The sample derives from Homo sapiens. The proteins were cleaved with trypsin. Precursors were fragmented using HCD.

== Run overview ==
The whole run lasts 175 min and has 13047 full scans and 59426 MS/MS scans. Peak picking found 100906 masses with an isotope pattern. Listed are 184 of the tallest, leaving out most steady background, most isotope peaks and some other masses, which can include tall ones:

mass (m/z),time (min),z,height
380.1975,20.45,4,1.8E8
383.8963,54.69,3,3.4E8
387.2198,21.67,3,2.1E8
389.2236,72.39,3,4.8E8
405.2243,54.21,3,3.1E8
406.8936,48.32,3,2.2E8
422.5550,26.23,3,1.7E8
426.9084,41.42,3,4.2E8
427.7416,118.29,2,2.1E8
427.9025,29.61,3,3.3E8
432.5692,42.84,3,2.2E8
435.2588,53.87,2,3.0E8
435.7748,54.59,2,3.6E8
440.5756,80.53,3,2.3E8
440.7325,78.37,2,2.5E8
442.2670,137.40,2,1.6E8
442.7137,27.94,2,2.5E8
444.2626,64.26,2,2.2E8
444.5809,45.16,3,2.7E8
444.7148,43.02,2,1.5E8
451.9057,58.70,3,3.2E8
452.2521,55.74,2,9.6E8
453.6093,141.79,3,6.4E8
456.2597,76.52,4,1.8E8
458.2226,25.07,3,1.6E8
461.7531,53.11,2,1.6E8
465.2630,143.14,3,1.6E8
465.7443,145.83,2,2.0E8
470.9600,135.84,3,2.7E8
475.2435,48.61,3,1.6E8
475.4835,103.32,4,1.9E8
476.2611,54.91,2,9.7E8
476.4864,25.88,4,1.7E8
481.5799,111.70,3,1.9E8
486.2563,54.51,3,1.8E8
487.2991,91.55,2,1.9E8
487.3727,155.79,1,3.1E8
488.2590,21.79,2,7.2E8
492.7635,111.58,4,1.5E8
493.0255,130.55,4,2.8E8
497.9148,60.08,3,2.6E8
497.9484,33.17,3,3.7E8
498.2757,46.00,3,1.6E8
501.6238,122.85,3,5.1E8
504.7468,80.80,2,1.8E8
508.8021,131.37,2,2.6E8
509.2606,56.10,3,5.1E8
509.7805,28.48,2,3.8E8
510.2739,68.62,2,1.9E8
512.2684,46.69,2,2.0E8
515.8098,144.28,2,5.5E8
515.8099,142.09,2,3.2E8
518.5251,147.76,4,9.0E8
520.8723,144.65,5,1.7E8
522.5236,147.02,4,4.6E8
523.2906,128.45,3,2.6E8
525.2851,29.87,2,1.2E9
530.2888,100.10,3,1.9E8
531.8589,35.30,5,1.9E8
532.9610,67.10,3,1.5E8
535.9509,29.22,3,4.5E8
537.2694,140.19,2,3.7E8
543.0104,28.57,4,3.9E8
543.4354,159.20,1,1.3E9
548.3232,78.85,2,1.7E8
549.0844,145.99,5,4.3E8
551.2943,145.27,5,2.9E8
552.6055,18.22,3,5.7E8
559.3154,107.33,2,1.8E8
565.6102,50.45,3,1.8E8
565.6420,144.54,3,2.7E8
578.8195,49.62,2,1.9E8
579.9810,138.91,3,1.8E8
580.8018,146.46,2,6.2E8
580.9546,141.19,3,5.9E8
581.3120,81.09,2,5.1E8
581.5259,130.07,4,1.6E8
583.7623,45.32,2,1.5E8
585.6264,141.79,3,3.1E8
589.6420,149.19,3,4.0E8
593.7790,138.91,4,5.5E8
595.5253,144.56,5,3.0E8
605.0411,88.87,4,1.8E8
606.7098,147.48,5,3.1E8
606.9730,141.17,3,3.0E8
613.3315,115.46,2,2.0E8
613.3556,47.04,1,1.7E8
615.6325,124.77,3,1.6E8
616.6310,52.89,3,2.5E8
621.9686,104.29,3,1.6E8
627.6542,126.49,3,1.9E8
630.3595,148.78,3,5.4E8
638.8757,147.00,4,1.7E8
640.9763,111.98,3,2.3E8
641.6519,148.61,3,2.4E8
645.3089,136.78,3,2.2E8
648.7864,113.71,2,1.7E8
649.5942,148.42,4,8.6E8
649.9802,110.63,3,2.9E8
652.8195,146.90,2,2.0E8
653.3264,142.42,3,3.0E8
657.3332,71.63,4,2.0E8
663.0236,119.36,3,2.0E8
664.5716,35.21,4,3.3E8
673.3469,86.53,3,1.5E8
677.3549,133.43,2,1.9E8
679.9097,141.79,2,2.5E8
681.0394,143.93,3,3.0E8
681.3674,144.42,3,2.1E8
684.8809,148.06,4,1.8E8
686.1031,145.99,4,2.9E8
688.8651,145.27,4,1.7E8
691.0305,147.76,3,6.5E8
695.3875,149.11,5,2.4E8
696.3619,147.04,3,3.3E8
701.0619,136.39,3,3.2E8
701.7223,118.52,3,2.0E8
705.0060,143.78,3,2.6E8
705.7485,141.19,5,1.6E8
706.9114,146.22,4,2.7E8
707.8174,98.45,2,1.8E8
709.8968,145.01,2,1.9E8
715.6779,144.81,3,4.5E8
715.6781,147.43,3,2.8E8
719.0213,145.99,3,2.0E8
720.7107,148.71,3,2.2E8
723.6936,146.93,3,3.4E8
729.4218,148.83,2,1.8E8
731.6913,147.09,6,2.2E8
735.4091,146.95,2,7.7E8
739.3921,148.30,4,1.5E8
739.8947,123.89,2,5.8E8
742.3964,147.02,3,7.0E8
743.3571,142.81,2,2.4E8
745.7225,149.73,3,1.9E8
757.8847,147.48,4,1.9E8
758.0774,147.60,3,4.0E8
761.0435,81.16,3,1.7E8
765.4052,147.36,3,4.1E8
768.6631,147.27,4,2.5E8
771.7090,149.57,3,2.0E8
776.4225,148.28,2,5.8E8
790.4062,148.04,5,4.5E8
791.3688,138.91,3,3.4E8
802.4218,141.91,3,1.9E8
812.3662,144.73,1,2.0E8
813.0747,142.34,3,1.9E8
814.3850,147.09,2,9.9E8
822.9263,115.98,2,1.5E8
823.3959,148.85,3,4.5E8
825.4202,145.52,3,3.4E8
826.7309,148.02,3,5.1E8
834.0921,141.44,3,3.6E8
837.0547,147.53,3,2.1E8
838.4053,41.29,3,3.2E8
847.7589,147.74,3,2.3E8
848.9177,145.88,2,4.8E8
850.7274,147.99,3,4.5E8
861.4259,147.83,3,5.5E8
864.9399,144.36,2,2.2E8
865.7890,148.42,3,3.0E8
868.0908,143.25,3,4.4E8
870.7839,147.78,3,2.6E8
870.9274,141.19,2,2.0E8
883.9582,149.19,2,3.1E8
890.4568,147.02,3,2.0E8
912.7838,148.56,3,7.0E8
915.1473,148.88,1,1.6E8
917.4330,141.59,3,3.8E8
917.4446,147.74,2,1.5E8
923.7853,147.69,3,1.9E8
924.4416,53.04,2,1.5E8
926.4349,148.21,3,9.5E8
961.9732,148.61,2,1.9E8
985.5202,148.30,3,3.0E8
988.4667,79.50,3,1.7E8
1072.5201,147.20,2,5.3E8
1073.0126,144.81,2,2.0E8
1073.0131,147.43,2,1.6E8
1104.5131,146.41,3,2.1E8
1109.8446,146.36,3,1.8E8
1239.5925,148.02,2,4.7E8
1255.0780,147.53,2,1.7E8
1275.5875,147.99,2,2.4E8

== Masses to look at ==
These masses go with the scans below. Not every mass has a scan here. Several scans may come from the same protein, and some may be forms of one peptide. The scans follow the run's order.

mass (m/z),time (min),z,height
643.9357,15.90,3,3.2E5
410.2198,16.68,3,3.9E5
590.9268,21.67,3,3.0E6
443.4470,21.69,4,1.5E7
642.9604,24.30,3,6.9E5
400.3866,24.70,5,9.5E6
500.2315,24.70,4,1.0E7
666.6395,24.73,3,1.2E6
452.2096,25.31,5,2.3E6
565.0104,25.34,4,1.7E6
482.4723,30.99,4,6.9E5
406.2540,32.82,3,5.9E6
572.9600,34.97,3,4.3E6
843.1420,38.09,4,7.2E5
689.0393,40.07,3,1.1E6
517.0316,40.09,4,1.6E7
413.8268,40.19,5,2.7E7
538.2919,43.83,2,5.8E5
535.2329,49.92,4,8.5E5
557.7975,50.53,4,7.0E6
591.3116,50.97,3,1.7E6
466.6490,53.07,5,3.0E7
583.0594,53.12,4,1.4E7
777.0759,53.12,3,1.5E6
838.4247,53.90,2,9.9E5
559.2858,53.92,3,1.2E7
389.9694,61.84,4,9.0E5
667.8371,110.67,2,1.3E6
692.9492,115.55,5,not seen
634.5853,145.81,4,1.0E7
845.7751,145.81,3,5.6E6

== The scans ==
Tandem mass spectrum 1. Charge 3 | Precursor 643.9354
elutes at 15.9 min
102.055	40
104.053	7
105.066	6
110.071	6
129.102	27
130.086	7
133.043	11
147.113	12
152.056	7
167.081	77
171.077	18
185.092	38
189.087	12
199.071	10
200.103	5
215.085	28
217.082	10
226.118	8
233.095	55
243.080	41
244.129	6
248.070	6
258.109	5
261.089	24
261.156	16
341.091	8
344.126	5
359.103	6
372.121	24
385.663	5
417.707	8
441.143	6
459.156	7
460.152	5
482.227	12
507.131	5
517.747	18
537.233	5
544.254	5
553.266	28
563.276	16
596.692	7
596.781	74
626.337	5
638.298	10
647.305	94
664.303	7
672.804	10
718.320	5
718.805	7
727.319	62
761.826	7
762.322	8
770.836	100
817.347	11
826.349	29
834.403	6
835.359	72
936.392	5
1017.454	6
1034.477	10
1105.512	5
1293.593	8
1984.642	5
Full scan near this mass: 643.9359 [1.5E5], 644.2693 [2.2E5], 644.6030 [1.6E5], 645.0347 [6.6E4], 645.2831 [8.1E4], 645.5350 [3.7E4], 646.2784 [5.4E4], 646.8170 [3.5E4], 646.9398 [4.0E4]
Interpreted peaks: 102.055 a1 | 104.053 Imm-M | 129.102 y1-H2O | 130.086 y1-NH3 | 133.043 Imm-C(cam) | 147.113 y1 | 171.077 int(TS-H2O) | 189.087 int(TS) | 199.071 int(ES-H2O) | 217.082 int(ES) | 233.095 a2 | 243.080 b2-H2O | 244.129 y2-NH3 | 248.070 int(SC[Carbamidomethyl]) | 261.089 b2 | 261.156 y2 | 372.121 b3-H2O | 417.707 y8 2+ | 459.156 b4-H2O | 482.227 y9 2+ | 517.747 y10 2+ | 544.254 y11-H2O 2+ | 553.266 y11 2+ | 563.276 y6 | 596.781 y12 2+ | 638.298 y13-H2O 2+ | 647.305 y13 2+ | 718.320 y14-H2O 2+ | 718.805 y14-NH3 2+ | 727.319 y14 2+ | 761.826 y15-H2O 2+ | 762.322 y15-NH3 2+ | 770.836 y15 2+ | 826.349 y16-H2O 2+ | 834.403 y8 | 835.359 y16 2+ | 1017.454 y10-NH3 | 1034.477 y10 | 1105.512 y11 | 1293.593 y13
Possible peptides: {"EMESC[Carbamidomethyl]TSAAERDGSGTNK": "near certain, 99%"}

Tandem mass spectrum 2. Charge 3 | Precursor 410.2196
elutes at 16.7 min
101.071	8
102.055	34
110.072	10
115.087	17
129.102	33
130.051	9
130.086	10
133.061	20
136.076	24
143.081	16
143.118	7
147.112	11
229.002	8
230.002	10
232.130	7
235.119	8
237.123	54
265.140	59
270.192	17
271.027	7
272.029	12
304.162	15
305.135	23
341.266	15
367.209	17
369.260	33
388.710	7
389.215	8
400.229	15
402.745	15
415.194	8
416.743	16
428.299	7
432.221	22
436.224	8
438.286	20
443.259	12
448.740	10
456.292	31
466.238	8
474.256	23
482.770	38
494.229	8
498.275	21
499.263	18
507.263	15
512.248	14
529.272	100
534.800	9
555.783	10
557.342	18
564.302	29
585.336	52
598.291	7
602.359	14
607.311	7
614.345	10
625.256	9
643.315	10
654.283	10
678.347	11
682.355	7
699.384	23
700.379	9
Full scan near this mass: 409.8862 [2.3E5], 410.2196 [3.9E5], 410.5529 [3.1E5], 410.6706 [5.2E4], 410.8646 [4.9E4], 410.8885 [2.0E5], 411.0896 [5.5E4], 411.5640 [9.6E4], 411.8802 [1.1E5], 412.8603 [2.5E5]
Interpreted peaks: 110.072 Imm-H | 133.061 y1 | 136.076 Imm-Y | 232.130 y2 | 237.123 a2 | 400.229 int(RDK) | 466.238 y4 | 474.256 y8-NH3 2+ | 482.770 y8 2+ | 499.263 b8 2+ | 555.783 y9-NH3 2+ | 564.302 y9 2+
Possible peptides: {"TYVRDKPHVN": "near certain, 98%"}

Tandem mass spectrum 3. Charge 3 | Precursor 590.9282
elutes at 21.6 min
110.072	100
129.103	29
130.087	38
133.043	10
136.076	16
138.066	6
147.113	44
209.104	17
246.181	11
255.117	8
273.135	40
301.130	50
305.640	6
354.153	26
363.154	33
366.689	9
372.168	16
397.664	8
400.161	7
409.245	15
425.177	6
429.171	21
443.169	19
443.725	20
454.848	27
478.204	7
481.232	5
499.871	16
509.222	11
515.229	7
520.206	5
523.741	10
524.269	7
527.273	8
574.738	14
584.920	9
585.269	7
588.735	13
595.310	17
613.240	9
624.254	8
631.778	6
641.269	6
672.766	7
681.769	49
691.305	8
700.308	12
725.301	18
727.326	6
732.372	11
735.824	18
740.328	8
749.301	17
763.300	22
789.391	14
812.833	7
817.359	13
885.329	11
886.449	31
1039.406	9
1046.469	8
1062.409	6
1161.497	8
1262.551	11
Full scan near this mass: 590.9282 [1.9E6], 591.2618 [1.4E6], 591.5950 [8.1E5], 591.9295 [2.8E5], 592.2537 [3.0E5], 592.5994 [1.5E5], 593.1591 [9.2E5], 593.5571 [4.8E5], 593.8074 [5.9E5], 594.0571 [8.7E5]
Interpreted peaks: 110.072 Imm-H | 129.103 y1-H2O | 130.087 y1-NH3 | 133.043 Imm-C(cam) | 136.076 Imm-Y | 147.113 y1 | 209.104 int(AH) | 246.181 y2 | 255.117 b4 2+ | 273.135 a2 | 301.130 b2 | 305.640 b5 2+ | 354.153 b3-H2O | 363.154 b6 2+ | 366.689 y6 2+ | 372.168 b3 | 409.245 y3 | 425.177 int(AHTD) | 443.169 b7 2+ | 443.725 y8 2+ | 478.204 int(PGHAD) | 481.232 a4 | 509.222 b4 | 515.229 y9-NH3 2+ | 520.206 b9 2+ | 523.741 y9 2+ | 524.269 y4 | 584.920 p-H2O 3+ | 588.735 b10 2+ | 595.310 y5 | 624.254 b11 2+ | 631.778 y11 2+ | 641.269 int(PGHADY) | 672.766 b12-H2O 2+ | 681.769 b12 2+ | 691.305 y12-H2O 2+ | 700.308 y12 2+ | 725.301 b6 | 732.372 y6 | 735.824 y13 2+ | 763.300 b13 2+ | 789.391 y7 | 812.833 b14 2+ | 817.359 y14 2+ | 885.329 b7 | 886.449 y8 | 1039.406 b9 | 1046.469 y9 | 1161.497 y10 | 1262.551 y11
Possible peptides: {"HYAHTDC[Carbamidomethyl]PGHADYVK": "near certain, 99%"}

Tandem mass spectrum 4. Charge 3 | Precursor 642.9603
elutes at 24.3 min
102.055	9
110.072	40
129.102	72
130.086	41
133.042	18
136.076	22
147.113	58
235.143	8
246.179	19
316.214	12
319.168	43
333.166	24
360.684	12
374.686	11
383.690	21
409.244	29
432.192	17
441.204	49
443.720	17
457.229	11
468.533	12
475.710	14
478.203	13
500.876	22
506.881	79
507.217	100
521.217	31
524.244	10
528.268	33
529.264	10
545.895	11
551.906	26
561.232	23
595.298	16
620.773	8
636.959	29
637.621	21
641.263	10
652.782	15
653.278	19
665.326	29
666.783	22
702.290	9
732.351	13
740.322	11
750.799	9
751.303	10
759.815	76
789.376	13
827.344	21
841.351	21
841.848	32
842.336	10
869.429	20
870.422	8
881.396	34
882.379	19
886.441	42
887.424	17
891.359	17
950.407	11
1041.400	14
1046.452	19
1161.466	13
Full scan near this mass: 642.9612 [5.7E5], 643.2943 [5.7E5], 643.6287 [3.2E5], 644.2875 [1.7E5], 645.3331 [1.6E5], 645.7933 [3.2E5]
Against scan 3, the neutral mass is about 156.10 Da heavier. Shared peaks include scan 3's y1, y2, y3, y5, y7, y8 and y8 2+. Moved by the same mass, divided by the ion's charge: that scan's b2 to 457.229 (b3 here), b3 to 528.268 (b4 here), b4 to 665.326 (b5 here), b4 2+ to 333.166 (b5 2+ here), b5 2+ to 383.690 (b6 2+ here).
Interpreted peaks: 110.072 Imm-H | 129.102 y1-H2O | 130.086 y1-NH3 | 133.042 Imm-C(cam) | 136.076 Imm-Y | 147.113 y1 | 246.179 y2 | 333.166 b5 2+ | 374.686 b6-H2O 2+ | 383.690 b6 2+ | 409.244 y3 | 432.192 b7-H2O 2+ | 441.204 b7 2+ | 443.720 y8 2+ | 457.229 b3 | 478.203 int(PGHAD) | 521.217 b8 2+ | 528.268 b4 | 561.232 b9-NH3 2+ | 595.298 y5 | 636.959 p-H2O 3+ | 641.263 int(PGHADY) | 665.326 b5 | 666.783 b11 2+ | 750.799 b13-H2O 2+ | 751.303 b13-NH3 2+ | 759.815 b13 2+ | 789.376 y7 | 841.351 b14 2+ | 841.848 b14 2+ 13C | 881.396 b7 | 882.379 b15-NH3 2+ | 886.441 y8
Possible peptides: {"RHYAHTDC[Carbamidomethyl]PGHADYVK": "near certain, 99%"}

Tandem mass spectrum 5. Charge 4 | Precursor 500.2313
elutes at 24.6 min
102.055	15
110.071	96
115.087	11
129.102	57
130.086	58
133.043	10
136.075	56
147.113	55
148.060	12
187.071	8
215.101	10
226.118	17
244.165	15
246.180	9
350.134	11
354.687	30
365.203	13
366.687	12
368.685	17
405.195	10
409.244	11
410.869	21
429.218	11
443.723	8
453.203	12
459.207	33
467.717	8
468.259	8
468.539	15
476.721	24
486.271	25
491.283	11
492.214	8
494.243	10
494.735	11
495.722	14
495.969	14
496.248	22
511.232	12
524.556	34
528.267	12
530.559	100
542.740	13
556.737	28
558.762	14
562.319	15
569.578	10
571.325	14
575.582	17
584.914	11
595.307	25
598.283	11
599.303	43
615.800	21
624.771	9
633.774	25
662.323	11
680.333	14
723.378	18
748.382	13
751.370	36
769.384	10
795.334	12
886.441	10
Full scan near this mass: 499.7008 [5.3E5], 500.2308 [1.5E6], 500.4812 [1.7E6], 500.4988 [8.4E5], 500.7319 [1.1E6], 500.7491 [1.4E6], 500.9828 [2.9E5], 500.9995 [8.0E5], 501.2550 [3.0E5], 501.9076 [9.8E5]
Compared with scan 4, the neutral mass is about 71.04 Da heavier. Recurring here: scan 4's y1, y2, y3, y5, y8 and y8 2+. Shifted by that mass, divided by the ion's charge: that scan's b3 to 528.267 (b4 here), b4 to 599.303 (b5 here), b5 2+ to 368.685 (b6 2+ here), b7 2+ to 476.721 (b8 2+ here), b8 2+ to 556.737 (b9 2+ here).
Interpreted peaks: 110.071 Imm-H | 129.102 y1-H2O | 130.086 y1-NH3 | 133.043 Imm-C(cam) | 136.075 Imm-Y | 147.113 y1 | 187.071 int(AD) | 246.180 y2 | 350.134 int(ADY) | 365.203 b3 | 366.687 y6 2+ | 368.685 b6 2+ | 409.244 y3 | 443.723 y8 2+ | 467.717 b8-H2O 2+ | 468.539 b12 3+ | 476.721 b8 2+ | 492.214 b13 3+ | 495.969 p-NH3 4+ | 528.267 b4 | 530.559 b14 3+ | 556.737 b9 2+ | 584.914 b15 3+ | 595.307 y5 | 599.303 b5 | 624.771 b11-H2O 2+ | 633.774 b11 2+ | 795.334 b14 2+ | 886.441 y8
Possible peptides: {"ARHYAHTDC[Carbamidomethyl]PGHADYVK": "near certain, 99%"}

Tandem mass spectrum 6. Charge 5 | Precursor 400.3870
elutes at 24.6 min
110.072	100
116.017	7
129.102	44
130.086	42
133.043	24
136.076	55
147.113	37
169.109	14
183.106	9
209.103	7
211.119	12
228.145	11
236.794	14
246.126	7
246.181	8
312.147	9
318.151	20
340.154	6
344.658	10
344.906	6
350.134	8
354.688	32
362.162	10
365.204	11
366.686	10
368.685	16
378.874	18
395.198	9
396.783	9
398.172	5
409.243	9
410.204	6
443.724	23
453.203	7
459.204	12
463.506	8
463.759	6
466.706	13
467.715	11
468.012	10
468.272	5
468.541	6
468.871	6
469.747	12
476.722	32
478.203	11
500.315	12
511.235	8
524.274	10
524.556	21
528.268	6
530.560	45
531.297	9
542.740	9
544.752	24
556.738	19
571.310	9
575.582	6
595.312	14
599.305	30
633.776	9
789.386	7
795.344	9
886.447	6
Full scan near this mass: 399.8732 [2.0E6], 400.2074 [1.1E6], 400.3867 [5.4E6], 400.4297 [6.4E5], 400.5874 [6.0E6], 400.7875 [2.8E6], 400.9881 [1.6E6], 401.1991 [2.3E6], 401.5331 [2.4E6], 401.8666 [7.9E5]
The same neutral mass as scan 5, at another charge and at about the same time. The peaks in common include that scan's b14 3+, y1, y2, y3, y5, y6 2+, y8 and y8 2+.
Interpreted peaks: 110.072 Imm-H | 129.102 y1-H2O | 130.086 y1-NH3 | 133.043 Imm-C(cam) | 136.076 Imm-Y | 147.113 y1 | 183.106 b3 2+ | 209.103 int(AH) | 211.119 b2-NH3 | 228.145 b2 | 246.126 b6 3+ | 246.181 y2 | 318.151 b8 3+ | 350.134 int(ADY) | 365.204 b3 | 366.686 y6 2+ | 368.685 b6 2+ | 395.198 y7 2+ | 396.783 p-H2O 5+ | 409.243 y3 | 410.204 b7-H2O 2+ | 443.724 y8 2+ | 467.715 b8-H2O 2+ | 468.541 b12 3+ | 476.722 b8 2+ | 478.203 int(PGHAD) | 524.274 y4 | 528.268 b4 | 530.560 b14 3+ | 556.738 b9 2+ | 571.310 a5 | 595.312 y5 | 599.305 b5 | 633.776 b11 2+ | 789.386 y7 | 795.344 b14 2+ | 886.447 y8
Possible peptides: {"ARHYAHTDC[Carbamidomethyl]PGHADYVK": "near certain, 99%"}

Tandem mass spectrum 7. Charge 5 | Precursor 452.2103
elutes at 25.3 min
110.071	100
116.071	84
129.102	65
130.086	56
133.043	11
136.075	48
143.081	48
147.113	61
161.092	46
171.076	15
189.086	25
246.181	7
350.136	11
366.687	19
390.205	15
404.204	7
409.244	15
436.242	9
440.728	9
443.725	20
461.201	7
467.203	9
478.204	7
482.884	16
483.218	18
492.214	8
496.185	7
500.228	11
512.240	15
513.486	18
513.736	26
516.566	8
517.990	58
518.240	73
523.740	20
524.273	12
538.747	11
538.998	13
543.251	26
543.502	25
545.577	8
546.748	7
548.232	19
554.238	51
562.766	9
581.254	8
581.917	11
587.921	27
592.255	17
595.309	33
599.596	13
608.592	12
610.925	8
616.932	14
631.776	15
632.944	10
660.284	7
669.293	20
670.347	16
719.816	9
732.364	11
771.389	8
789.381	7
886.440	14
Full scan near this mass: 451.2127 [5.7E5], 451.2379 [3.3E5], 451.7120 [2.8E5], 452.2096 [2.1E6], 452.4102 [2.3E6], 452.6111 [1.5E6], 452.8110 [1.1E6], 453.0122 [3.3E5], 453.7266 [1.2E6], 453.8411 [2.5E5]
Relative to scan 6, this peptide measures about 259.12 Da heavier. Shared peaks include scan 6's y2, y3, y4, y5, y6 2+, y7, y8 and y8 2+. Shifted by that mass, divided by the ion's charge: that scan's b14 3+ to 616.932 (b17 3+ here).
Interpreted peaks: 110.071 Imm-H | 129.102 y1-H2O | 130.086 y1-NH3 | 133.043 Imm-C(cam) | 136.075 Imm-Y | 147.113 y1 | 161.092 a2 | 171.076 b2-H2O | 189.086 b2 | 246.181 y2 | 350.136 int(ADY) | 366.687 y6 2+ | 409.244 y3 | 436.242 int(AARH) | 443.725 y8 2+ | 467.203 y12 3+ | 478.204 int(PGHAD) | 523.740 y9 2+ | 524.273 y4 | 581.254 y10 2+ | 595.309 y5 | 616.932 b17 3+ | 631.776 y11 2+ | 732.364 y6 | 789.381 y7 | 886.440 y8
Possible peptides: {"STAARHYAHTDC[Carbamidomethyl]PGHADYVK": "near certain, 99%"}

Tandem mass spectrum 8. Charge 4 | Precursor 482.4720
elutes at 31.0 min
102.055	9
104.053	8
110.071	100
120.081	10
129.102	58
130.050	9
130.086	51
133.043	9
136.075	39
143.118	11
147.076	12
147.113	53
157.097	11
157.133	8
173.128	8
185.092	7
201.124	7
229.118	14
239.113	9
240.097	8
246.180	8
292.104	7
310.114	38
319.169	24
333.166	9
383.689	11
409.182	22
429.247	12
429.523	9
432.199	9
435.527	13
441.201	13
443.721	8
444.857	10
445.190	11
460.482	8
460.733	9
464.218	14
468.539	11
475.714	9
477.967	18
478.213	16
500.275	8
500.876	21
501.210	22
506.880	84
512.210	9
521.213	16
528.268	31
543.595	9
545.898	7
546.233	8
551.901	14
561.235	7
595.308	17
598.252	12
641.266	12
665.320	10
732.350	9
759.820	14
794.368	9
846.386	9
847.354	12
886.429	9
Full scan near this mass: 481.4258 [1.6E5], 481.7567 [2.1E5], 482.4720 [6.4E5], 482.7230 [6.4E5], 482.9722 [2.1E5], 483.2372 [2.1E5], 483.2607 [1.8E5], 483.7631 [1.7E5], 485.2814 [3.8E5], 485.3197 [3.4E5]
Same neutral mass as scan 4, at another charge, but 7 min later. Recurring here: scan 4's b7 2+, b8 2+, b13 2+, y1, y2, y5, y8 and y8 2+.
Interpreted peaks: 110.071 Imm-H | 129.102 y1-H2O | 130.086 y1-NH3 | 133.043 Imm-C(cam) | 136.075 Imm-Y | 147.113 y1 | 229.118 b3 2+ | 239.113 int(HT) | 246.180 y2 | 333.166 b5 2+ | 383.689 b6 2+ | 409.182 y14 4+ | 432.199 b7-H2O 2+ | 441.201 b7 2+ | 443.721 y8 2+ | 444.857 b11 3+ | 445.190 b11 3+ 13C | 468.539 b12 3+ | 477.967 p-H2O 4+ | 478.213 p-NH3 4+ | 500.275 a4 | 506.880 b13 3+ | 512.210 b8-H2O 2+ | 521.213 b8 2+ | 528.268 b4 | 561.235 b14 3+ | 595.308 y5 | 598.252 b10 2+ | 641.266 int(PGHADY) | 665.320 b5 | 759.820 b13 2+ | 886.429 y8
Possible peptides: {"RHYAHTDC[Carbamidomethyl]PGHADYVK": "near certain, 99%"}

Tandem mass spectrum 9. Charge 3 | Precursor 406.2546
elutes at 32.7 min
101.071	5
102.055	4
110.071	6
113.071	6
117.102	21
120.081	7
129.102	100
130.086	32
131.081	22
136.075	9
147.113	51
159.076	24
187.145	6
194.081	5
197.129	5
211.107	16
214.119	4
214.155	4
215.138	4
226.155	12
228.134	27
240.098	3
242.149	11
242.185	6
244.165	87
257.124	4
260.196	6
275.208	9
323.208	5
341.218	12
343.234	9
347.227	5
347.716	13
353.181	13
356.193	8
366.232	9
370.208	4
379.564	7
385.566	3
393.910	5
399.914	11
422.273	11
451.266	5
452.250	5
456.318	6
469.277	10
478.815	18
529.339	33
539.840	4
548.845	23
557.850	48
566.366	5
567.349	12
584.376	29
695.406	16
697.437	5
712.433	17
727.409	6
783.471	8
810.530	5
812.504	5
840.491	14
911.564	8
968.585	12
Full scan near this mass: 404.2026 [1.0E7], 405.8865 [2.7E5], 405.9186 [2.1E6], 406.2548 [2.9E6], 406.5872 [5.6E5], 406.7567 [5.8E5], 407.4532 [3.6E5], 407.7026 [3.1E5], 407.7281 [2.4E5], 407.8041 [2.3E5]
Interpreted peaks: -
Possible peptides: unknown

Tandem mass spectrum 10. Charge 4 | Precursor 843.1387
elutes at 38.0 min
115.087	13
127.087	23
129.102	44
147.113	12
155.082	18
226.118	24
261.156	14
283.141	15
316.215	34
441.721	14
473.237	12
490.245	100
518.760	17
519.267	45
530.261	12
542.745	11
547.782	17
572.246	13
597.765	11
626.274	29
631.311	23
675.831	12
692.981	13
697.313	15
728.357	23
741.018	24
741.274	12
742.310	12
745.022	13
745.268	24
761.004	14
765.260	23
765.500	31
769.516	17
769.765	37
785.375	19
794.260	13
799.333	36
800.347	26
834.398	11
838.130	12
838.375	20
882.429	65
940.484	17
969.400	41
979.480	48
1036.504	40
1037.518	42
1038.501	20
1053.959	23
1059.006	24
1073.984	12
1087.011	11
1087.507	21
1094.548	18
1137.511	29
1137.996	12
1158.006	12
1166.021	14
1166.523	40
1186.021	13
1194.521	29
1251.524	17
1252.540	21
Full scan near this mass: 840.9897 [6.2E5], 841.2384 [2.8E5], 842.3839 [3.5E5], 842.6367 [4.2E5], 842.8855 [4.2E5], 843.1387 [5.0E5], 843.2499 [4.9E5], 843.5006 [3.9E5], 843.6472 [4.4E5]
Interpreted peaks: -
Possible peptides: not identified

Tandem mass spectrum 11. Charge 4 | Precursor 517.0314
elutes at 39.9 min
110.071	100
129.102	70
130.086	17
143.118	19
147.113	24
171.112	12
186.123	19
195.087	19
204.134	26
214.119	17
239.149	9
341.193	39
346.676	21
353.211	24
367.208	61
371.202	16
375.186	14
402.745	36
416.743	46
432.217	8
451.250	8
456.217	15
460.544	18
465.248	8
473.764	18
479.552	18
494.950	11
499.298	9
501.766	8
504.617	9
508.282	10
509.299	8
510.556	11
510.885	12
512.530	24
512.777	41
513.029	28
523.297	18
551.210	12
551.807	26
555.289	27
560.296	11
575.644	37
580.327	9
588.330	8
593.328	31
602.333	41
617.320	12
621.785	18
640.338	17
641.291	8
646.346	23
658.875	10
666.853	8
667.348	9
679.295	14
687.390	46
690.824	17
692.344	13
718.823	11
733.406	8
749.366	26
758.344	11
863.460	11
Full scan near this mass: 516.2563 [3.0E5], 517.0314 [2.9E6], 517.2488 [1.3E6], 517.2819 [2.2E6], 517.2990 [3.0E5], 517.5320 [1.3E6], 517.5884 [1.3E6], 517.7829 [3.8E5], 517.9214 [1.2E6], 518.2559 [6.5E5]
Interpreted peaks: 110.071 Imm-H | 129.102 y1-H2O | 130.086 y1-NH3 | 143.118 int(IG-CO) | 147.113 y1 | 171.112 int(IG) | 186.123 y2-H2O | 195.087 int(GH) | 204.134 y2 | 214.119 int(VN) | 239.149 b2-NH3 | 341.193 y3 | 346.676 y6 2+ | 367.208 b6 2+ | 371.202 b3 | 375.186 y7 2+ | 416.743 b7 2+ | 456.217 y4 | 465.248 b8-NH3 2+ | 473.764 b8 2+ | 499.298 b4 | 512.530 p-H2O 4+ | 512.777 p-NH3 4+ | 513.029 p-NH3 4+ 13C | 523.297 b9 2+ | 551.807 b10 2+ | 555.289 y5 | 560.296 y11 2+ | 575.644 b16 3+ | 593.328 b11-H2O 2+ | 602.333 b11 2+ | 617.320 y12 2+ | 640.338 b18 3+ | 658.875 b12 2+ | 666.853 y13 2+ | 687.390 b13 2+ | 692.344 y6 | 733.406 b6 | 749.366 y7
Possible peptides: {"VRDKPHVNVGTIGHVDHGK": "near certain, 99%"}

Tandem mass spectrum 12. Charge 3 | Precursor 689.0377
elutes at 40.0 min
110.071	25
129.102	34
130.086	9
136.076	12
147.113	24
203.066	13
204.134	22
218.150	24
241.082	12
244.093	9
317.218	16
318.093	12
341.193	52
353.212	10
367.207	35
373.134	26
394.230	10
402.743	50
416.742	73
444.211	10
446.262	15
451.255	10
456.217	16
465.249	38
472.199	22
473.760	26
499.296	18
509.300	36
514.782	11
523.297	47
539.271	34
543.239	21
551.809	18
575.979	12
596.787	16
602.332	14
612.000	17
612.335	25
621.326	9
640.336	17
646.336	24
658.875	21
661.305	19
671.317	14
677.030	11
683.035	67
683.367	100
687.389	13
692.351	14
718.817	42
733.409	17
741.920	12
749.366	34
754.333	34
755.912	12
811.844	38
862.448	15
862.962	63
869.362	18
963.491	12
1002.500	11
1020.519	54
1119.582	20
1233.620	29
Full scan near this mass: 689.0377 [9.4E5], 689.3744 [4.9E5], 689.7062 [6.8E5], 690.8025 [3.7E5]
The same neutral mass as scan 11, at another charge and at about the same time. Recurring here: that scan's b12 2+, b13 2+, y1, y2, y3, y4, y6 and y7.
Interpreted peaks: 110.071 Imm-H | 129.102 y1-H2O | 130.086 y1-NH3 | 147.113 y1 | 204.134 y2 | 341.193 y3 | 367.207 b6 2+ | 416.742 b7 2+ | 456.217 y4 | 465.249 b8-NH3 2+ | 473.760 b8 2+ | 499.296 b4 | 514.782 b9-NH3 2+ | 523.297 b9 2+ | 551.809 b10 2+ | 602.332 b11 2+ | 658.875 b12 2+ | 683.035 p-H2O 3+ | 683.367 p-NH3 3+ | 687.389 b13 2+ | 692.351 y6 | 733.409 b6 | 749.366 y7 | 755.912 b14 2+ | 862.448 y8 | 862.962 b16 2+ | 963.491 y9 | 1002.500 y10-H2O | 1020.519 y10 | 1119.582 y11 | 1233.620 y12
Possible peptides: {"VRDKPHVNVGTIGHVDHGK": "near certain, 99%"}

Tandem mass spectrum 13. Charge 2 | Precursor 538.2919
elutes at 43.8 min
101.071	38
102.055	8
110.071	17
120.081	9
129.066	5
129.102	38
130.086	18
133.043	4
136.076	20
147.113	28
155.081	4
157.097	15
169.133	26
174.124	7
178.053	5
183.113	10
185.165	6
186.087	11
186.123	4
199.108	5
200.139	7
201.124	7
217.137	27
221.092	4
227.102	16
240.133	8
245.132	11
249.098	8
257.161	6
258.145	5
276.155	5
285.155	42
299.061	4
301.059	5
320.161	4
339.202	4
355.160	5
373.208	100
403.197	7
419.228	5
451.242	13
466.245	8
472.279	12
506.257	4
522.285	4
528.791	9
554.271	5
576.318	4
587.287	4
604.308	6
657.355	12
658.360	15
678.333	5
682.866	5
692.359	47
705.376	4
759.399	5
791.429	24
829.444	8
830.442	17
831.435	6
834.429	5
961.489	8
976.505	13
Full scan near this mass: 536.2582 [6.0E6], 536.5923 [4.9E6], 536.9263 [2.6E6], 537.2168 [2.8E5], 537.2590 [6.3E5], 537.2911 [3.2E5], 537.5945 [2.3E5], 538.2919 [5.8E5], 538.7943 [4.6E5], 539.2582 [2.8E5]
Interpreted peaks: 101.071 Imm-Q | 102.055 Imm-E | 129.102 a2 | 130.086 y1-NH3 | 136.076 Imm-Y | 147.113 y1 | 157.097 b2 | 186.087 int(GQ) | 199.108 int(PE-CO) | 221.092 int(GY) | 227.102 int(PE) | 257.161 a3 | 258.145 y2-H2O | 276.155 y2 | 285.155 b3 | 320.161 int(VGY) | 373.208 y3 | 419.228 int(VGYV) | 451.242 y8-H2O 2+ | 472.279 y4 | 587.287 b6-NH3 | 604.308 b6 | 692.359 y6 | 791.429 y7 | 976.505 y9
Possible peptides: {"VGQVGYVPEK": "near certain, 99%"}

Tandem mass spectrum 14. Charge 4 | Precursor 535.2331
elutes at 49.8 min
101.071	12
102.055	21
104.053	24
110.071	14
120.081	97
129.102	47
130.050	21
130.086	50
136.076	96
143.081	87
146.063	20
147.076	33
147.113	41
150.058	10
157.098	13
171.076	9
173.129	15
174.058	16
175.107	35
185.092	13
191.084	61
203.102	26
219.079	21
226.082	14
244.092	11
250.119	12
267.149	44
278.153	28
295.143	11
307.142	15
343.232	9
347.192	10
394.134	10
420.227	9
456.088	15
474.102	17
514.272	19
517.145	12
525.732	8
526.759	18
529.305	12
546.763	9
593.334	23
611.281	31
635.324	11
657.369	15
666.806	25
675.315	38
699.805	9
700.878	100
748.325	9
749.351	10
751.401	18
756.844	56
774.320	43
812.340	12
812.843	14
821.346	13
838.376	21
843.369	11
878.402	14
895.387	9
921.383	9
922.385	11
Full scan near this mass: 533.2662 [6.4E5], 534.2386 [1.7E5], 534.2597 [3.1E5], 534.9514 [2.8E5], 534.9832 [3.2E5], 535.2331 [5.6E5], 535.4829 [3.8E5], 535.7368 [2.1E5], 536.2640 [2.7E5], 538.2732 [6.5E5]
Interpreted peaks: 101.071 Imm-Q | 102.055 Imm-E | 104.053 Imm-M | 129.102 y1-H2O | 130.086 y1-NH3 | 136.076 Imm-Y | 147.113 y1 | 191.084 a2 | 219.079 b2 | 278.153 y2 | 546.763 y10 2+ | 611.281 y11 2+ | 666.806 y12-NH3 2+ | 675.315 y12 2+ | 748.325 y13-NH3 2+ | 756.844 y13 2+ | 838.376 y14 2+ | 921.383 b16-H2O 2+
Possible peptides: {"SMENYYQESGRAGRDDMK picked at isotope +1": "near certain, 99%"}

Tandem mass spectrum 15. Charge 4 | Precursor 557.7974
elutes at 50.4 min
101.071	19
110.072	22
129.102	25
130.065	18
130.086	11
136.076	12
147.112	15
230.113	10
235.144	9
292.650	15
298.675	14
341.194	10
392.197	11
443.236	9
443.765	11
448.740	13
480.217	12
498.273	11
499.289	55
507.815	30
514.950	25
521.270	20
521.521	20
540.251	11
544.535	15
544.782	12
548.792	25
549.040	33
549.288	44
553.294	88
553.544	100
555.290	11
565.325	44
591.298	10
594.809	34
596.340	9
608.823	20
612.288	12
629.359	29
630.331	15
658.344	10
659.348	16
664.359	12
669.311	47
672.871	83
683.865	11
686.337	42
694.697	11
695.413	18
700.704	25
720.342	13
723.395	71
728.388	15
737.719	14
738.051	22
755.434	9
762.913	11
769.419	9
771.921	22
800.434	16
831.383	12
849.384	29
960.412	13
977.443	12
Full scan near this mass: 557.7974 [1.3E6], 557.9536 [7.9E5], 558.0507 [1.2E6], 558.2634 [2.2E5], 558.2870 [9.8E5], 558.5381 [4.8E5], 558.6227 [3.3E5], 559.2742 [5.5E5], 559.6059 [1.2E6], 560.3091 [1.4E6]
Against scan 11, the neutral mass is about 163.06 Da heavier. Recurring here: scan 11's y1, y3 and y5. Shifted by that mass, divided by the ion's charge: that scan's b6 2+ to 448.740 (b7 2+ here), b7 2+ to 498.273 (b8 2+ here), b11 2+ to 683.865 (b12 2+ here), b18 3+ to 694.697 (b19 3+ here).
Interpreted peaks: 110.072 Imm-H | 129.102 y1-H2O | 130.086 y1-NH3 | 136.076 Imm-Y | 147.112 y1 | 235.144 a2 | 341.194 y3 | 448.740 b7 2+ | 498.273 b8 2+ | 553.294 p-H2O 4+ | 553.544 p-NH3 4+ | 555.290 y5 | 658.344 y13-NH3 2+ | 683.865 b12 2+ | 694.697 b19 3+
Possible peptides: {"YVRDKPHVNVGTIGHVDHGK": "likely, 80%"}

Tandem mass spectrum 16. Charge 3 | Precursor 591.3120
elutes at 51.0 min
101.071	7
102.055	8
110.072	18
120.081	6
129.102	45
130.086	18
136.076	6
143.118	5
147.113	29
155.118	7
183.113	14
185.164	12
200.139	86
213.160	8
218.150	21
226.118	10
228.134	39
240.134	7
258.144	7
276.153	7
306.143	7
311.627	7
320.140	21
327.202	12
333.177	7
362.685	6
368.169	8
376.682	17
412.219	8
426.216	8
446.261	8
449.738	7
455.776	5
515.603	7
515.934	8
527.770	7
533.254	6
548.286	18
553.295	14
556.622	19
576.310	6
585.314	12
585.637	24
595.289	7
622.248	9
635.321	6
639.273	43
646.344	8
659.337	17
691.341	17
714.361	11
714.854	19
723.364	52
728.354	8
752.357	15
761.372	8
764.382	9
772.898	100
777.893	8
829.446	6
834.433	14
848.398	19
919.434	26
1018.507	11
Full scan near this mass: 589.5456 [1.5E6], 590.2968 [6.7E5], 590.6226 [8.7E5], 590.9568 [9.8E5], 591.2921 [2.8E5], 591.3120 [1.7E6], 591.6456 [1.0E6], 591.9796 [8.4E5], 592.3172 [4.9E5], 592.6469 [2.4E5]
Interpreted peaks: 101.071 Imm-Q | 102.055 Imm-E | 129.102 y1-H2O | 130.086 y1-NH3 | 147.113 y1 | 185.164 int(LV-CO) | 200.139 a2 | 213.160 int(LV) | 228.134 b2 | 258.144 y2-H2O | 276.153 y2 | 327.202 b3 | 515.603 y12 3+ | 515.934 y12 3+ 13C | 533.254 y4 | 553.295 y13 3+ | 585.314 p-H2O 3+ | 585.637 p-NH3 3+ | 595.289 y9 2+ | 659.337 y10 2+ | 714.361 y11-H2O 2+ | 714.854 y11-NH3 2+ | 723.364 y11 2+ | 764.382 y12-NH3 2+ | 772.898 y12 2+ | 829.446 y13 2+
Possible peptides: {"NLVQKERELEEQEK": "near certain, 99%"}
Further peaks fit a co-eluting peptide: KEDEHLVASDAELDAK (3+), giving 218.150 y2 | 333.177 y3 | 446.261 y4 | 639.273 b5 | 646.344 y6 | 752.357 b6 | 761.372 y7 | 848.398 y8 | 919.434 y9 | 1018.507 y10

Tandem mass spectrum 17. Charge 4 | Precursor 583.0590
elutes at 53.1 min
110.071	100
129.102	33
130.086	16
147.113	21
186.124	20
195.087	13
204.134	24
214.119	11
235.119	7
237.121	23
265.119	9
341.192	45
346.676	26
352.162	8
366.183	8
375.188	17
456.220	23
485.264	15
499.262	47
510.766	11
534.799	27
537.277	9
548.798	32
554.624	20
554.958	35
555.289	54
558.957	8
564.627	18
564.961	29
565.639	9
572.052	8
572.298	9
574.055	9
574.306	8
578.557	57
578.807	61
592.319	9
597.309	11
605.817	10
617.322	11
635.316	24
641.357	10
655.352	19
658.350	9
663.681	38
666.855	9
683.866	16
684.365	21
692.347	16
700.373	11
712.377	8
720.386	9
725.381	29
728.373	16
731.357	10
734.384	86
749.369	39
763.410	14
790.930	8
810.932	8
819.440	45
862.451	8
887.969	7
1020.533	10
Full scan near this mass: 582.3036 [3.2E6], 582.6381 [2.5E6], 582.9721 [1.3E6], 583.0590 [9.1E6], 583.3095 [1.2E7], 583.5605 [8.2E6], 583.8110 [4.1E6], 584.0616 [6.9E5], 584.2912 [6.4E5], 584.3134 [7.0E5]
Relative to scan 11, the neutral mass is about 264.11 Da heavier. Shared peaks include scan 11's y4, y5, y6, y6 2+, y7, y7 2+, y12 2+ and y13 2+. Shifted by that mass, divided by the ion's charge: that scan's b3 to 635.316 (b5 here), b4 to 763.410 (b6 here), b6 2+ to 499.262 (b8 2+ here), b7 2+ to 548.798 (b9 2+ here), b8 2+ to 605.817 (b10 2+ here).
Interpreted peaks: 110.071 Imm-H | 129.102 y1-H2O | 130.086 y1-NH3 | 147.113 y1 | 186.124 y2-H2O | 195.087 int(GH) | 204.134 y2 | 214.119 int(VN) | 235.119 int(PH) | 237.121 a2 | 265.119 b2 | 341.192 y3 | 346.676 y6 2+ | 352.162 int(HVD) | 366.183 y7-H2O 2+ | 375.188 y7 2+ | 456.220 y4 | 499.262 b8 2+ | 510.766 y10 2+ | 537.277 y5-H2O | 548.798 b9 2+ | 555.289 y5 | 565.639 y16 3+ | 578.557 p-H2O 4+ | 578.807 p-NH3 4+ | 592.319 b16 3+ | 597.309 b10-NH3 2+ | 605.817 b10 2+ | 617.322 y12 2+ | 635.316 b5 | 655.352 b11 2+ | 663.681 b18 3+ | 666.855 y13 2+ | 683.866 b12 2+ | 684.365 b12 2+ 13C | 692.347 y6 | 725.381 b13-H2O 2+ | 728.373 b20 3+ | 731.357 y7-H2O | 734.384 b13 2+ | 749.369 y7 | 763.410 b6 | 790.930 b14 2+ | 810.932 b15-NH3 2+ | 819.440 b15 2+ | 862.451 y8 | 887.969 b16 2+ | 1020.533 y10
Possible peptides: {"TYVRDKPHVNVGTIGHVDHGK": "near certain, 99%"}

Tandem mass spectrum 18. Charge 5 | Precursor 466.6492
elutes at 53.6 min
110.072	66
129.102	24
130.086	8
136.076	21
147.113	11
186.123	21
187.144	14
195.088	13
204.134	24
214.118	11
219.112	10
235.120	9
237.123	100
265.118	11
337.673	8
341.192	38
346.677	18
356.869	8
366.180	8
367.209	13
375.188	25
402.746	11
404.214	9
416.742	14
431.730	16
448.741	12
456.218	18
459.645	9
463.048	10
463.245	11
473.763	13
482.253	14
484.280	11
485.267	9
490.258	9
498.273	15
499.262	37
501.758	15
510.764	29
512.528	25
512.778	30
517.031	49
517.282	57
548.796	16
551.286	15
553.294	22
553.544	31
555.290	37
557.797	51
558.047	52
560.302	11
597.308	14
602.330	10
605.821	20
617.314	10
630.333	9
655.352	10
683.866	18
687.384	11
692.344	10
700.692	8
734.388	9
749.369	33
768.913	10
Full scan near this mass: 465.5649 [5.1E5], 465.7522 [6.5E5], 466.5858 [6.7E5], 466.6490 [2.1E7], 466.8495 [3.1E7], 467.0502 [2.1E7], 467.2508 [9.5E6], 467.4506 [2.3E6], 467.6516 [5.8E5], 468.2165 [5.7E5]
Same neutral mass as scan 17, in a different charge state. Shared peaks include that scan's y4, y5, y6, y6 2+, y7, y7 2+, y10 2+ and y12 2+.
Interpreted peaks: 110.072 Imm-H | 129.102 y1-H2O | 130.086 y1-NH3 | 136.076 Imm-Y | 147.113 y1 | 186.123 y2-H2O | 195.088 int(GH) | 204.134 y2 | 214.118 int(VN) | 235.120 int(PH) | 237.123 a2 | 265.118 b2 | 337.673 y6-H2O 2+ | 341.192 y3 | 346.677 y6 2+ | 366.180 y7-H2O 2+ | 375.188 y7 2+ | 404.214 b10 3+ | 431.730 y8 2+ | 456.218 y4 | 463.048 p-H2O 5+ | 463.245 p-NH3 5+ | 482.253 y9 2+ | 490.258 b8-H2O 2+ | 499.262 b8 2+ | 501.758 y10-H2O 2+ | 510.764 y10 2+ | 548.796 b9 2+ | 551.286 y11-H2O 2+ | 555.290 y5 | 560.302 y11 2+ | 597.308 b10-NH3 2+ | 605.821 b10 2+ | 617.314 y12 2+ | 655.352 b11 2+ | 683.866 b12 2+ | 692.344 y6 | 734.388 b13 2+ | 749.369 y7
Possible peptides: {"TYVRDKPHVNVGTIGHVDHGK": "near certain, 99%"}

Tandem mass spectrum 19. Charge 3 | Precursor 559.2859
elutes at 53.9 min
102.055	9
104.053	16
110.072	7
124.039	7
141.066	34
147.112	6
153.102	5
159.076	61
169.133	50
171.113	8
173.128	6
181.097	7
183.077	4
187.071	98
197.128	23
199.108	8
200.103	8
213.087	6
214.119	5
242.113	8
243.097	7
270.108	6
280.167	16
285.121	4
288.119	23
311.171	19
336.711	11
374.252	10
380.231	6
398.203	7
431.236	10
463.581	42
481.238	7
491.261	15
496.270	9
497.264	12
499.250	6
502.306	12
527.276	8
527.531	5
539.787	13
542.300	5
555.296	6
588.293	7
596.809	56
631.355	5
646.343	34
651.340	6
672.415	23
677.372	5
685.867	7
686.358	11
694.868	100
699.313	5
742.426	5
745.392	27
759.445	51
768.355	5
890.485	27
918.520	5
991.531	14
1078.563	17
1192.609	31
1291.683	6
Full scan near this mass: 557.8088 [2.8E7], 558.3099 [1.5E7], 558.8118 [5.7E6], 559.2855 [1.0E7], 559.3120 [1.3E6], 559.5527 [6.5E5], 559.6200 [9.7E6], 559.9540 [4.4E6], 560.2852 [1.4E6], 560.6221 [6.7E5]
Interpreted peaks: 102.055 Imm-E | 104.053 Imm-M | 147.112 y1 | 159.076 a2 | 169.133 int(PV-CO) | 171.113 int(IG) | 181.097 int(TP-H2O) | 187.071 b2 | 197.128 int(PV) | 199.108 int(TP) | 200.103 int(QA) | 214.119 int(VN) | 270.108 b3-H2O | 280.167 y5 2+ | 288.119 b3 | 311.171 int(PVN) | 336.711 y6 2+ | 374.252 y3 | 380.231 y7 2+ | 398.203 int(PVNS) | 463.581 y13 3+ | 496.270 y9 2+ | 497.264 y14 3+ | 499.250 int(PVNST) | 502.306 y4 | 539.787 y10 2+ | 542.300 y5-NH3 | 588.293 y11-NH3 2+ | 596.809 y11 2+ | 646.343 y12 2+ | 672.415 y6 | 685.867 y13-H2O 2+ | 686.358 y13-NH3 2+ | 694.868 y13 2+ | 742.426 y7-NH3 | 745.392 y14 2+ | 759.445 y7 | 768.355 b8-H2O | 890.485 y8 | 991.531 y9 | 1078.563 y10 | 1192.609 y11 | 1291.683 y12
Possible peptides: {"GETPVNSTMSIGQARK": "near certain, 99%"}

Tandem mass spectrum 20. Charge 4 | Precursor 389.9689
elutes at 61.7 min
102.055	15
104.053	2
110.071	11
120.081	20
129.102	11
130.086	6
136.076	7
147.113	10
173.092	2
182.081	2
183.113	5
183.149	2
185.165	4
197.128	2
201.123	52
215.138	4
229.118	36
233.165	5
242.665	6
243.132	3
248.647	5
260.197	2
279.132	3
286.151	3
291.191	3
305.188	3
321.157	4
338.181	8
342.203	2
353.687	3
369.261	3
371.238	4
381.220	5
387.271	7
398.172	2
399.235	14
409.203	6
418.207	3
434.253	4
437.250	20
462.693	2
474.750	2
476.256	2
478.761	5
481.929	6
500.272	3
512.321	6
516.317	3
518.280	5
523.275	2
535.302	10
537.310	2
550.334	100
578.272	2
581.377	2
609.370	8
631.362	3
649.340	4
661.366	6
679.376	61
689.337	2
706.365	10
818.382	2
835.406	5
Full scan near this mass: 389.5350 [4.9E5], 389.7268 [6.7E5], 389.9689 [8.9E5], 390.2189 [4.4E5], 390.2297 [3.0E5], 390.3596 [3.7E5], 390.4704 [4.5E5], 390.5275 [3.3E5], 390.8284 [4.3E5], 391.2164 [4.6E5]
Interpreted peaks: 102.055 Imm-E | 104.053 Imm-M | 129.102 y1-H2O | 130.086 y1-NH3 | 147.113 y1 | 215.138 a2 | 243.132 b2 | 305.188 b5 2+ | 353.687 y6 2+ | 371.238 a3 | 381.220 b3-H2O | 399.235 b3 | 409.203 y7-H2O 2+ | 418.207 y7 2+ | 434.253 y3 | 474.750 y8 2+ | 481.929 y12 3+ | 512.321 b4 | 518.280 y4-NH3 | 523.275 y9 2+ | 535.302 y4 | 581.377 a5 | 609.370 b5 | 649.340 y5 | 689.337 y6-NH3 | 706.365 y6 | 818.382 y7-NH3 | 835.406 y7
Possible peptides: {"IERLPLEGNTMRK": "near certain, 99%"}

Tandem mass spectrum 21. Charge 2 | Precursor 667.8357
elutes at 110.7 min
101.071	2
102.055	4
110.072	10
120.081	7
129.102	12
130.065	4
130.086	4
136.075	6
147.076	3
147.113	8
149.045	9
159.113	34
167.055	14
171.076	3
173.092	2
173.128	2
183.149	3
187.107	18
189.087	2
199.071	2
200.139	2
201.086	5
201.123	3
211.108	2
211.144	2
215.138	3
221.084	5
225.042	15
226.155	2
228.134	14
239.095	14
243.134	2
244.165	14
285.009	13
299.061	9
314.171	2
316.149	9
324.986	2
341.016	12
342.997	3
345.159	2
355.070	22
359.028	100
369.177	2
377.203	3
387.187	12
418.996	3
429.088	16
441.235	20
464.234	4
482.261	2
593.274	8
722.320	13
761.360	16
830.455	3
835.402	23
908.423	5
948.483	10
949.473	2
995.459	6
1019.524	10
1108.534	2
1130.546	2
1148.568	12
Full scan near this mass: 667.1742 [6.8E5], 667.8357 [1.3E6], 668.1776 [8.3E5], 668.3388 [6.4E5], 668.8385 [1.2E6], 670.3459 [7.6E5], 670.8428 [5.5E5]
Interpreted peaks: 102.055 Imm-E | 129.102 y1-H2O | 130.086 y1-NH3 | 147.113 y1 | 159.113 a2 | 187.107 b2 | 314.171 int(EAI) | 316.149 b3 | 369.177 b4-H2O | 377.203 y3 | 387.187 b4 | 464.234 y4 | 482.261 b5-H2O | 593.274 y5 | 722.320 y6 | 835.402 y7 | 948.483 y8 | 1019.524 y9 | 1130.546 y10-H2O | 1148.568 y10
Possible peptides: {"SVEAILEESTEK": "near certain, 99%"}

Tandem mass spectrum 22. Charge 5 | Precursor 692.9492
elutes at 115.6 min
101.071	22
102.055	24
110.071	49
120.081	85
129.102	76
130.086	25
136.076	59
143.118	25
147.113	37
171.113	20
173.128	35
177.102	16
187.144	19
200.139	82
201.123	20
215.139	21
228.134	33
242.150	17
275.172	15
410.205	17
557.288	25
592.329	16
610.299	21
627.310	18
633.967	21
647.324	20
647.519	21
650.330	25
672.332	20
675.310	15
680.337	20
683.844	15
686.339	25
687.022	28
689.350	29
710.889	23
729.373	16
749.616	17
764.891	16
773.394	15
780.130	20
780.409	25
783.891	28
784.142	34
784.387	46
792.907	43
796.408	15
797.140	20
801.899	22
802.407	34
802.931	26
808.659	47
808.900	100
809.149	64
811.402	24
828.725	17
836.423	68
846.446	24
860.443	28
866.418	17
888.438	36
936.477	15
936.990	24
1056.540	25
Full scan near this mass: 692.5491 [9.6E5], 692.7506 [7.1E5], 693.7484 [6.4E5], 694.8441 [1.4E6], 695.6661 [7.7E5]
Interpreted peaks: 101.071 Imm-Q | 102.055 Imm-E | 110.071 Imm-H | 129.102 y1-H2O | 130.086 y1-NH3 | 147.113 y1 | 200.139 a2 | 228.134 b2 | 242.150 int(AAV) | 275.172 y2 | 592.329 b5 | 627.310 y27 5+ | 633.967 y17 3+ | 729.373 y13-NH3 2+ | 764.891 y14-NH3 2+ | 773.394 y14 2+ | 780.409 b13 2+ | 792.907 y15-H2O 2+ | 801.899 y15 2+ | 802.407 y15 2+ 13C | 828.725 y22 3+ | 860.443 b14 2+
Possible peptides: {"NIVHQQRVLNDLEC[Carbamidomethyl]HGAAVSEQSRAELEQK picked at isotope +2": "very likely, 85%"}

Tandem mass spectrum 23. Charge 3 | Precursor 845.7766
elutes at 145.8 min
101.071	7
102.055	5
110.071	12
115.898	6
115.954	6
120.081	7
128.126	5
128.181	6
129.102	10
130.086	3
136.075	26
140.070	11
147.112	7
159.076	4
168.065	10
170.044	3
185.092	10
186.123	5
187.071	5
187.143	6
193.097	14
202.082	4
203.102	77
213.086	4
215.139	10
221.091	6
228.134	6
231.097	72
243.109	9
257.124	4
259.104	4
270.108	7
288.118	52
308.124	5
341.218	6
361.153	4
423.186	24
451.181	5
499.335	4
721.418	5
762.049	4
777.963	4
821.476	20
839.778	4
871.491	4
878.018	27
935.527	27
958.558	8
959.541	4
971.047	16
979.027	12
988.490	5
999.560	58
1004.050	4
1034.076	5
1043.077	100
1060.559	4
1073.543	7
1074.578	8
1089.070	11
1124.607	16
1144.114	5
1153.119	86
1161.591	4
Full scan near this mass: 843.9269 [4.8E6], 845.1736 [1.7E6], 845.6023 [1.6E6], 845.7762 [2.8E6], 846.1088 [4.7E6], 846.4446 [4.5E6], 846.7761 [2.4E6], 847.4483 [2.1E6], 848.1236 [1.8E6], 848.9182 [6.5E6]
Interpreted peaks: 101.071 Imm-Q | 102.055 Imm-E | 129.102 y1-H2O | 130.086 y1-NH3 | 136.075 Imm-Y | 147.112 y1 | 159.076 int(EG-CO) | 187.071 int(EG) | 193.097 int(GY-CO) | 203.102 a2 | 213.086 b2-H2O | 221.091 int(GY) | 231.097 b2 | 270.108 b3-H2O | 288.118 b3 | 308.124 int(GYS) | 423.186 a4 | 451.181 b4 | 499.335 y4 | 721.418 y12 2+ | 777.963 y13 2+ | 821.476 y14 2+ | 839.778 p-H2O 3+ | 878.018 y15 2+ | 935.527 y16 2+ | 971.047 y17 2+ | 999.560 y18 2+ | 1034.076 y19-H2O 2+ | 1043.077 y19 2+ | 1124.607 y20 2+ | 1144.114 y21-H2O 2+ | 1153.119 y21 2+
Possible peptides: {"TEGYSGADISIIVRDSLMQPVRK": "near certain, 99%"}

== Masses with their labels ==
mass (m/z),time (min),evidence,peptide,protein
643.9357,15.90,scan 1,EMESC[Carbamidomethyl]TSAAERDGSGTNK,PRODH
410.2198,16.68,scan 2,TYVRDKPHVN,TUFM
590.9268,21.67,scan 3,HYAHTDC[Carbamidomethyl]PGHADYVK,TUFM
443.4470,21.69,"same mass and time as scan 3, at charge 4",HYAHTDC[Carbamidomethyl]PGHADYVK,TUFM
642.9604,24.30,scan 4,RHYAHTDC[Carbamidomethyl]PGHADYVK,TUFM
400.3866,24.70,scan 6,ARHYAHTDC[Carbamidomethyl]PGHADYVK,TUFM
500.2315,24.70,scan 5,ARHYAHTDC[Carbamidomethyl]PGHADYVK,TUFM
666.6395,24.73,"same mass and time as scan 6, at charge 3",ARHYAHTDC[Carbamidomethyl]PGHADYVK,TUFM
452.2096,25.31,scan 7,STAARHYAHTDC[Carbamidomethyl]PGHADYVK,TUFM
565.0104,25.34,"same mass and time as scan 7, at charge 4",STAARHYAHTDC[Carbamidomethyl]PGHADYVK,TUFM
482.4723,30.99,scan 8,RHYAHTDC[Carbamidomethyl]PGHADYVK,TUFM
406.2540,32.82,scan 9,unknown,-
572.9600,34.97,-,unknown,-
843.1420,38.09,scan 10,unknown,-
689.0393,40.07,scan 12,VRDKPHVNVGTIGHVDHGK,TUFM
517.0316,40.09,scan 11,VRDKPHVNVGTIGHVDHGK,TUFM
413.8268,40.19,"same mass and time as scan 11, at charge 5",VRDKPHVNVGTIGHVDHGK,TUFM
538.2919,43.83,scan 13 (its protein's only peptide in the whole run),VGQVGYVPEK,FCHSD2 (rests on one peptide)
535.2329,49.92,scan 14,SMENYYQESGRAGRDDMK picked at isotope +1,RECQL
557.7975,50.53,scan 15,YVRDKPHVNVGTIGHVDHGK (uncertain),"TUFM, if the peptide is right"
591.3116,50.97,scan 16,NLVQKERELEEQEK,USP47
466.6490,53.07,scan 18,TYVRDKPHVNVGTIGHVDHGK,TUFM
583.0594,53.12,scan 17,TYVRDKPHVNVGTIGHVDHGK,TUFM
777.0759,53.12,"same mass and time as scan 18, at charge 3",TYVRDKPHVNVGTIGHVDHGK,TUFM
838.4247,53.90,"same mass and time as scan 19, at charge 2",GETPVNSTMSIGQARK,GNG3
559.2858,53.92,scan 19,GETPVNSTMSIGQARK,GNG3
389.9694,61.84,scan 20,IERLPLEGNTMRK,NID1
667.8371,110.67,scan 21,SVEAILEESTEK,USP47
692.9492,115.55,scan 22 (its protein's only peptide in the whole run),NIVHQQRVLNDLEC[Carbamidomethyl]HGAAVSEQSRAELEQK picked at isotope +2,FCHSD2 (rests on one peptide)
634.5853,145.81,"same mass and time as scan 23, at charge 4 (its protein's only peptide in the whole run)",TEGYSGADISIIVRDSLMQPVRK,VPS4A (rests on one peptide)
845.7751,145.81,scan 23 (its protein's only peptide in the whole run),TEGYSGADISIIVRDSLMQPVRK,VPS4A (rests on one peptide)

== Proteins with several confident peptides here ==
- Scans 2, 3, 4, 5, 6, 7, 8, 11, 12, 17 and 18: 7 peptides of Elongation factor Tu, mitochondrial (TUFM, P49411). These scans cover residues 53-73 and 119-138 of its 455 residues. Scan 15 may belong here too.
- Scans 13 and 22: 2 peptides of F-BAR and double SH3 domains protein 2 (FCHSD2, O94868). These scans cover residues 341-370 and 514-523 of its 740 residues.
- Scans 16 and 21: 2 peptides of Ubiquitin carboxyl-terminal hydrolase 47 (USP47, Q96K76). These scans cover residues 584-597 and 868-879 of its 1375 residues.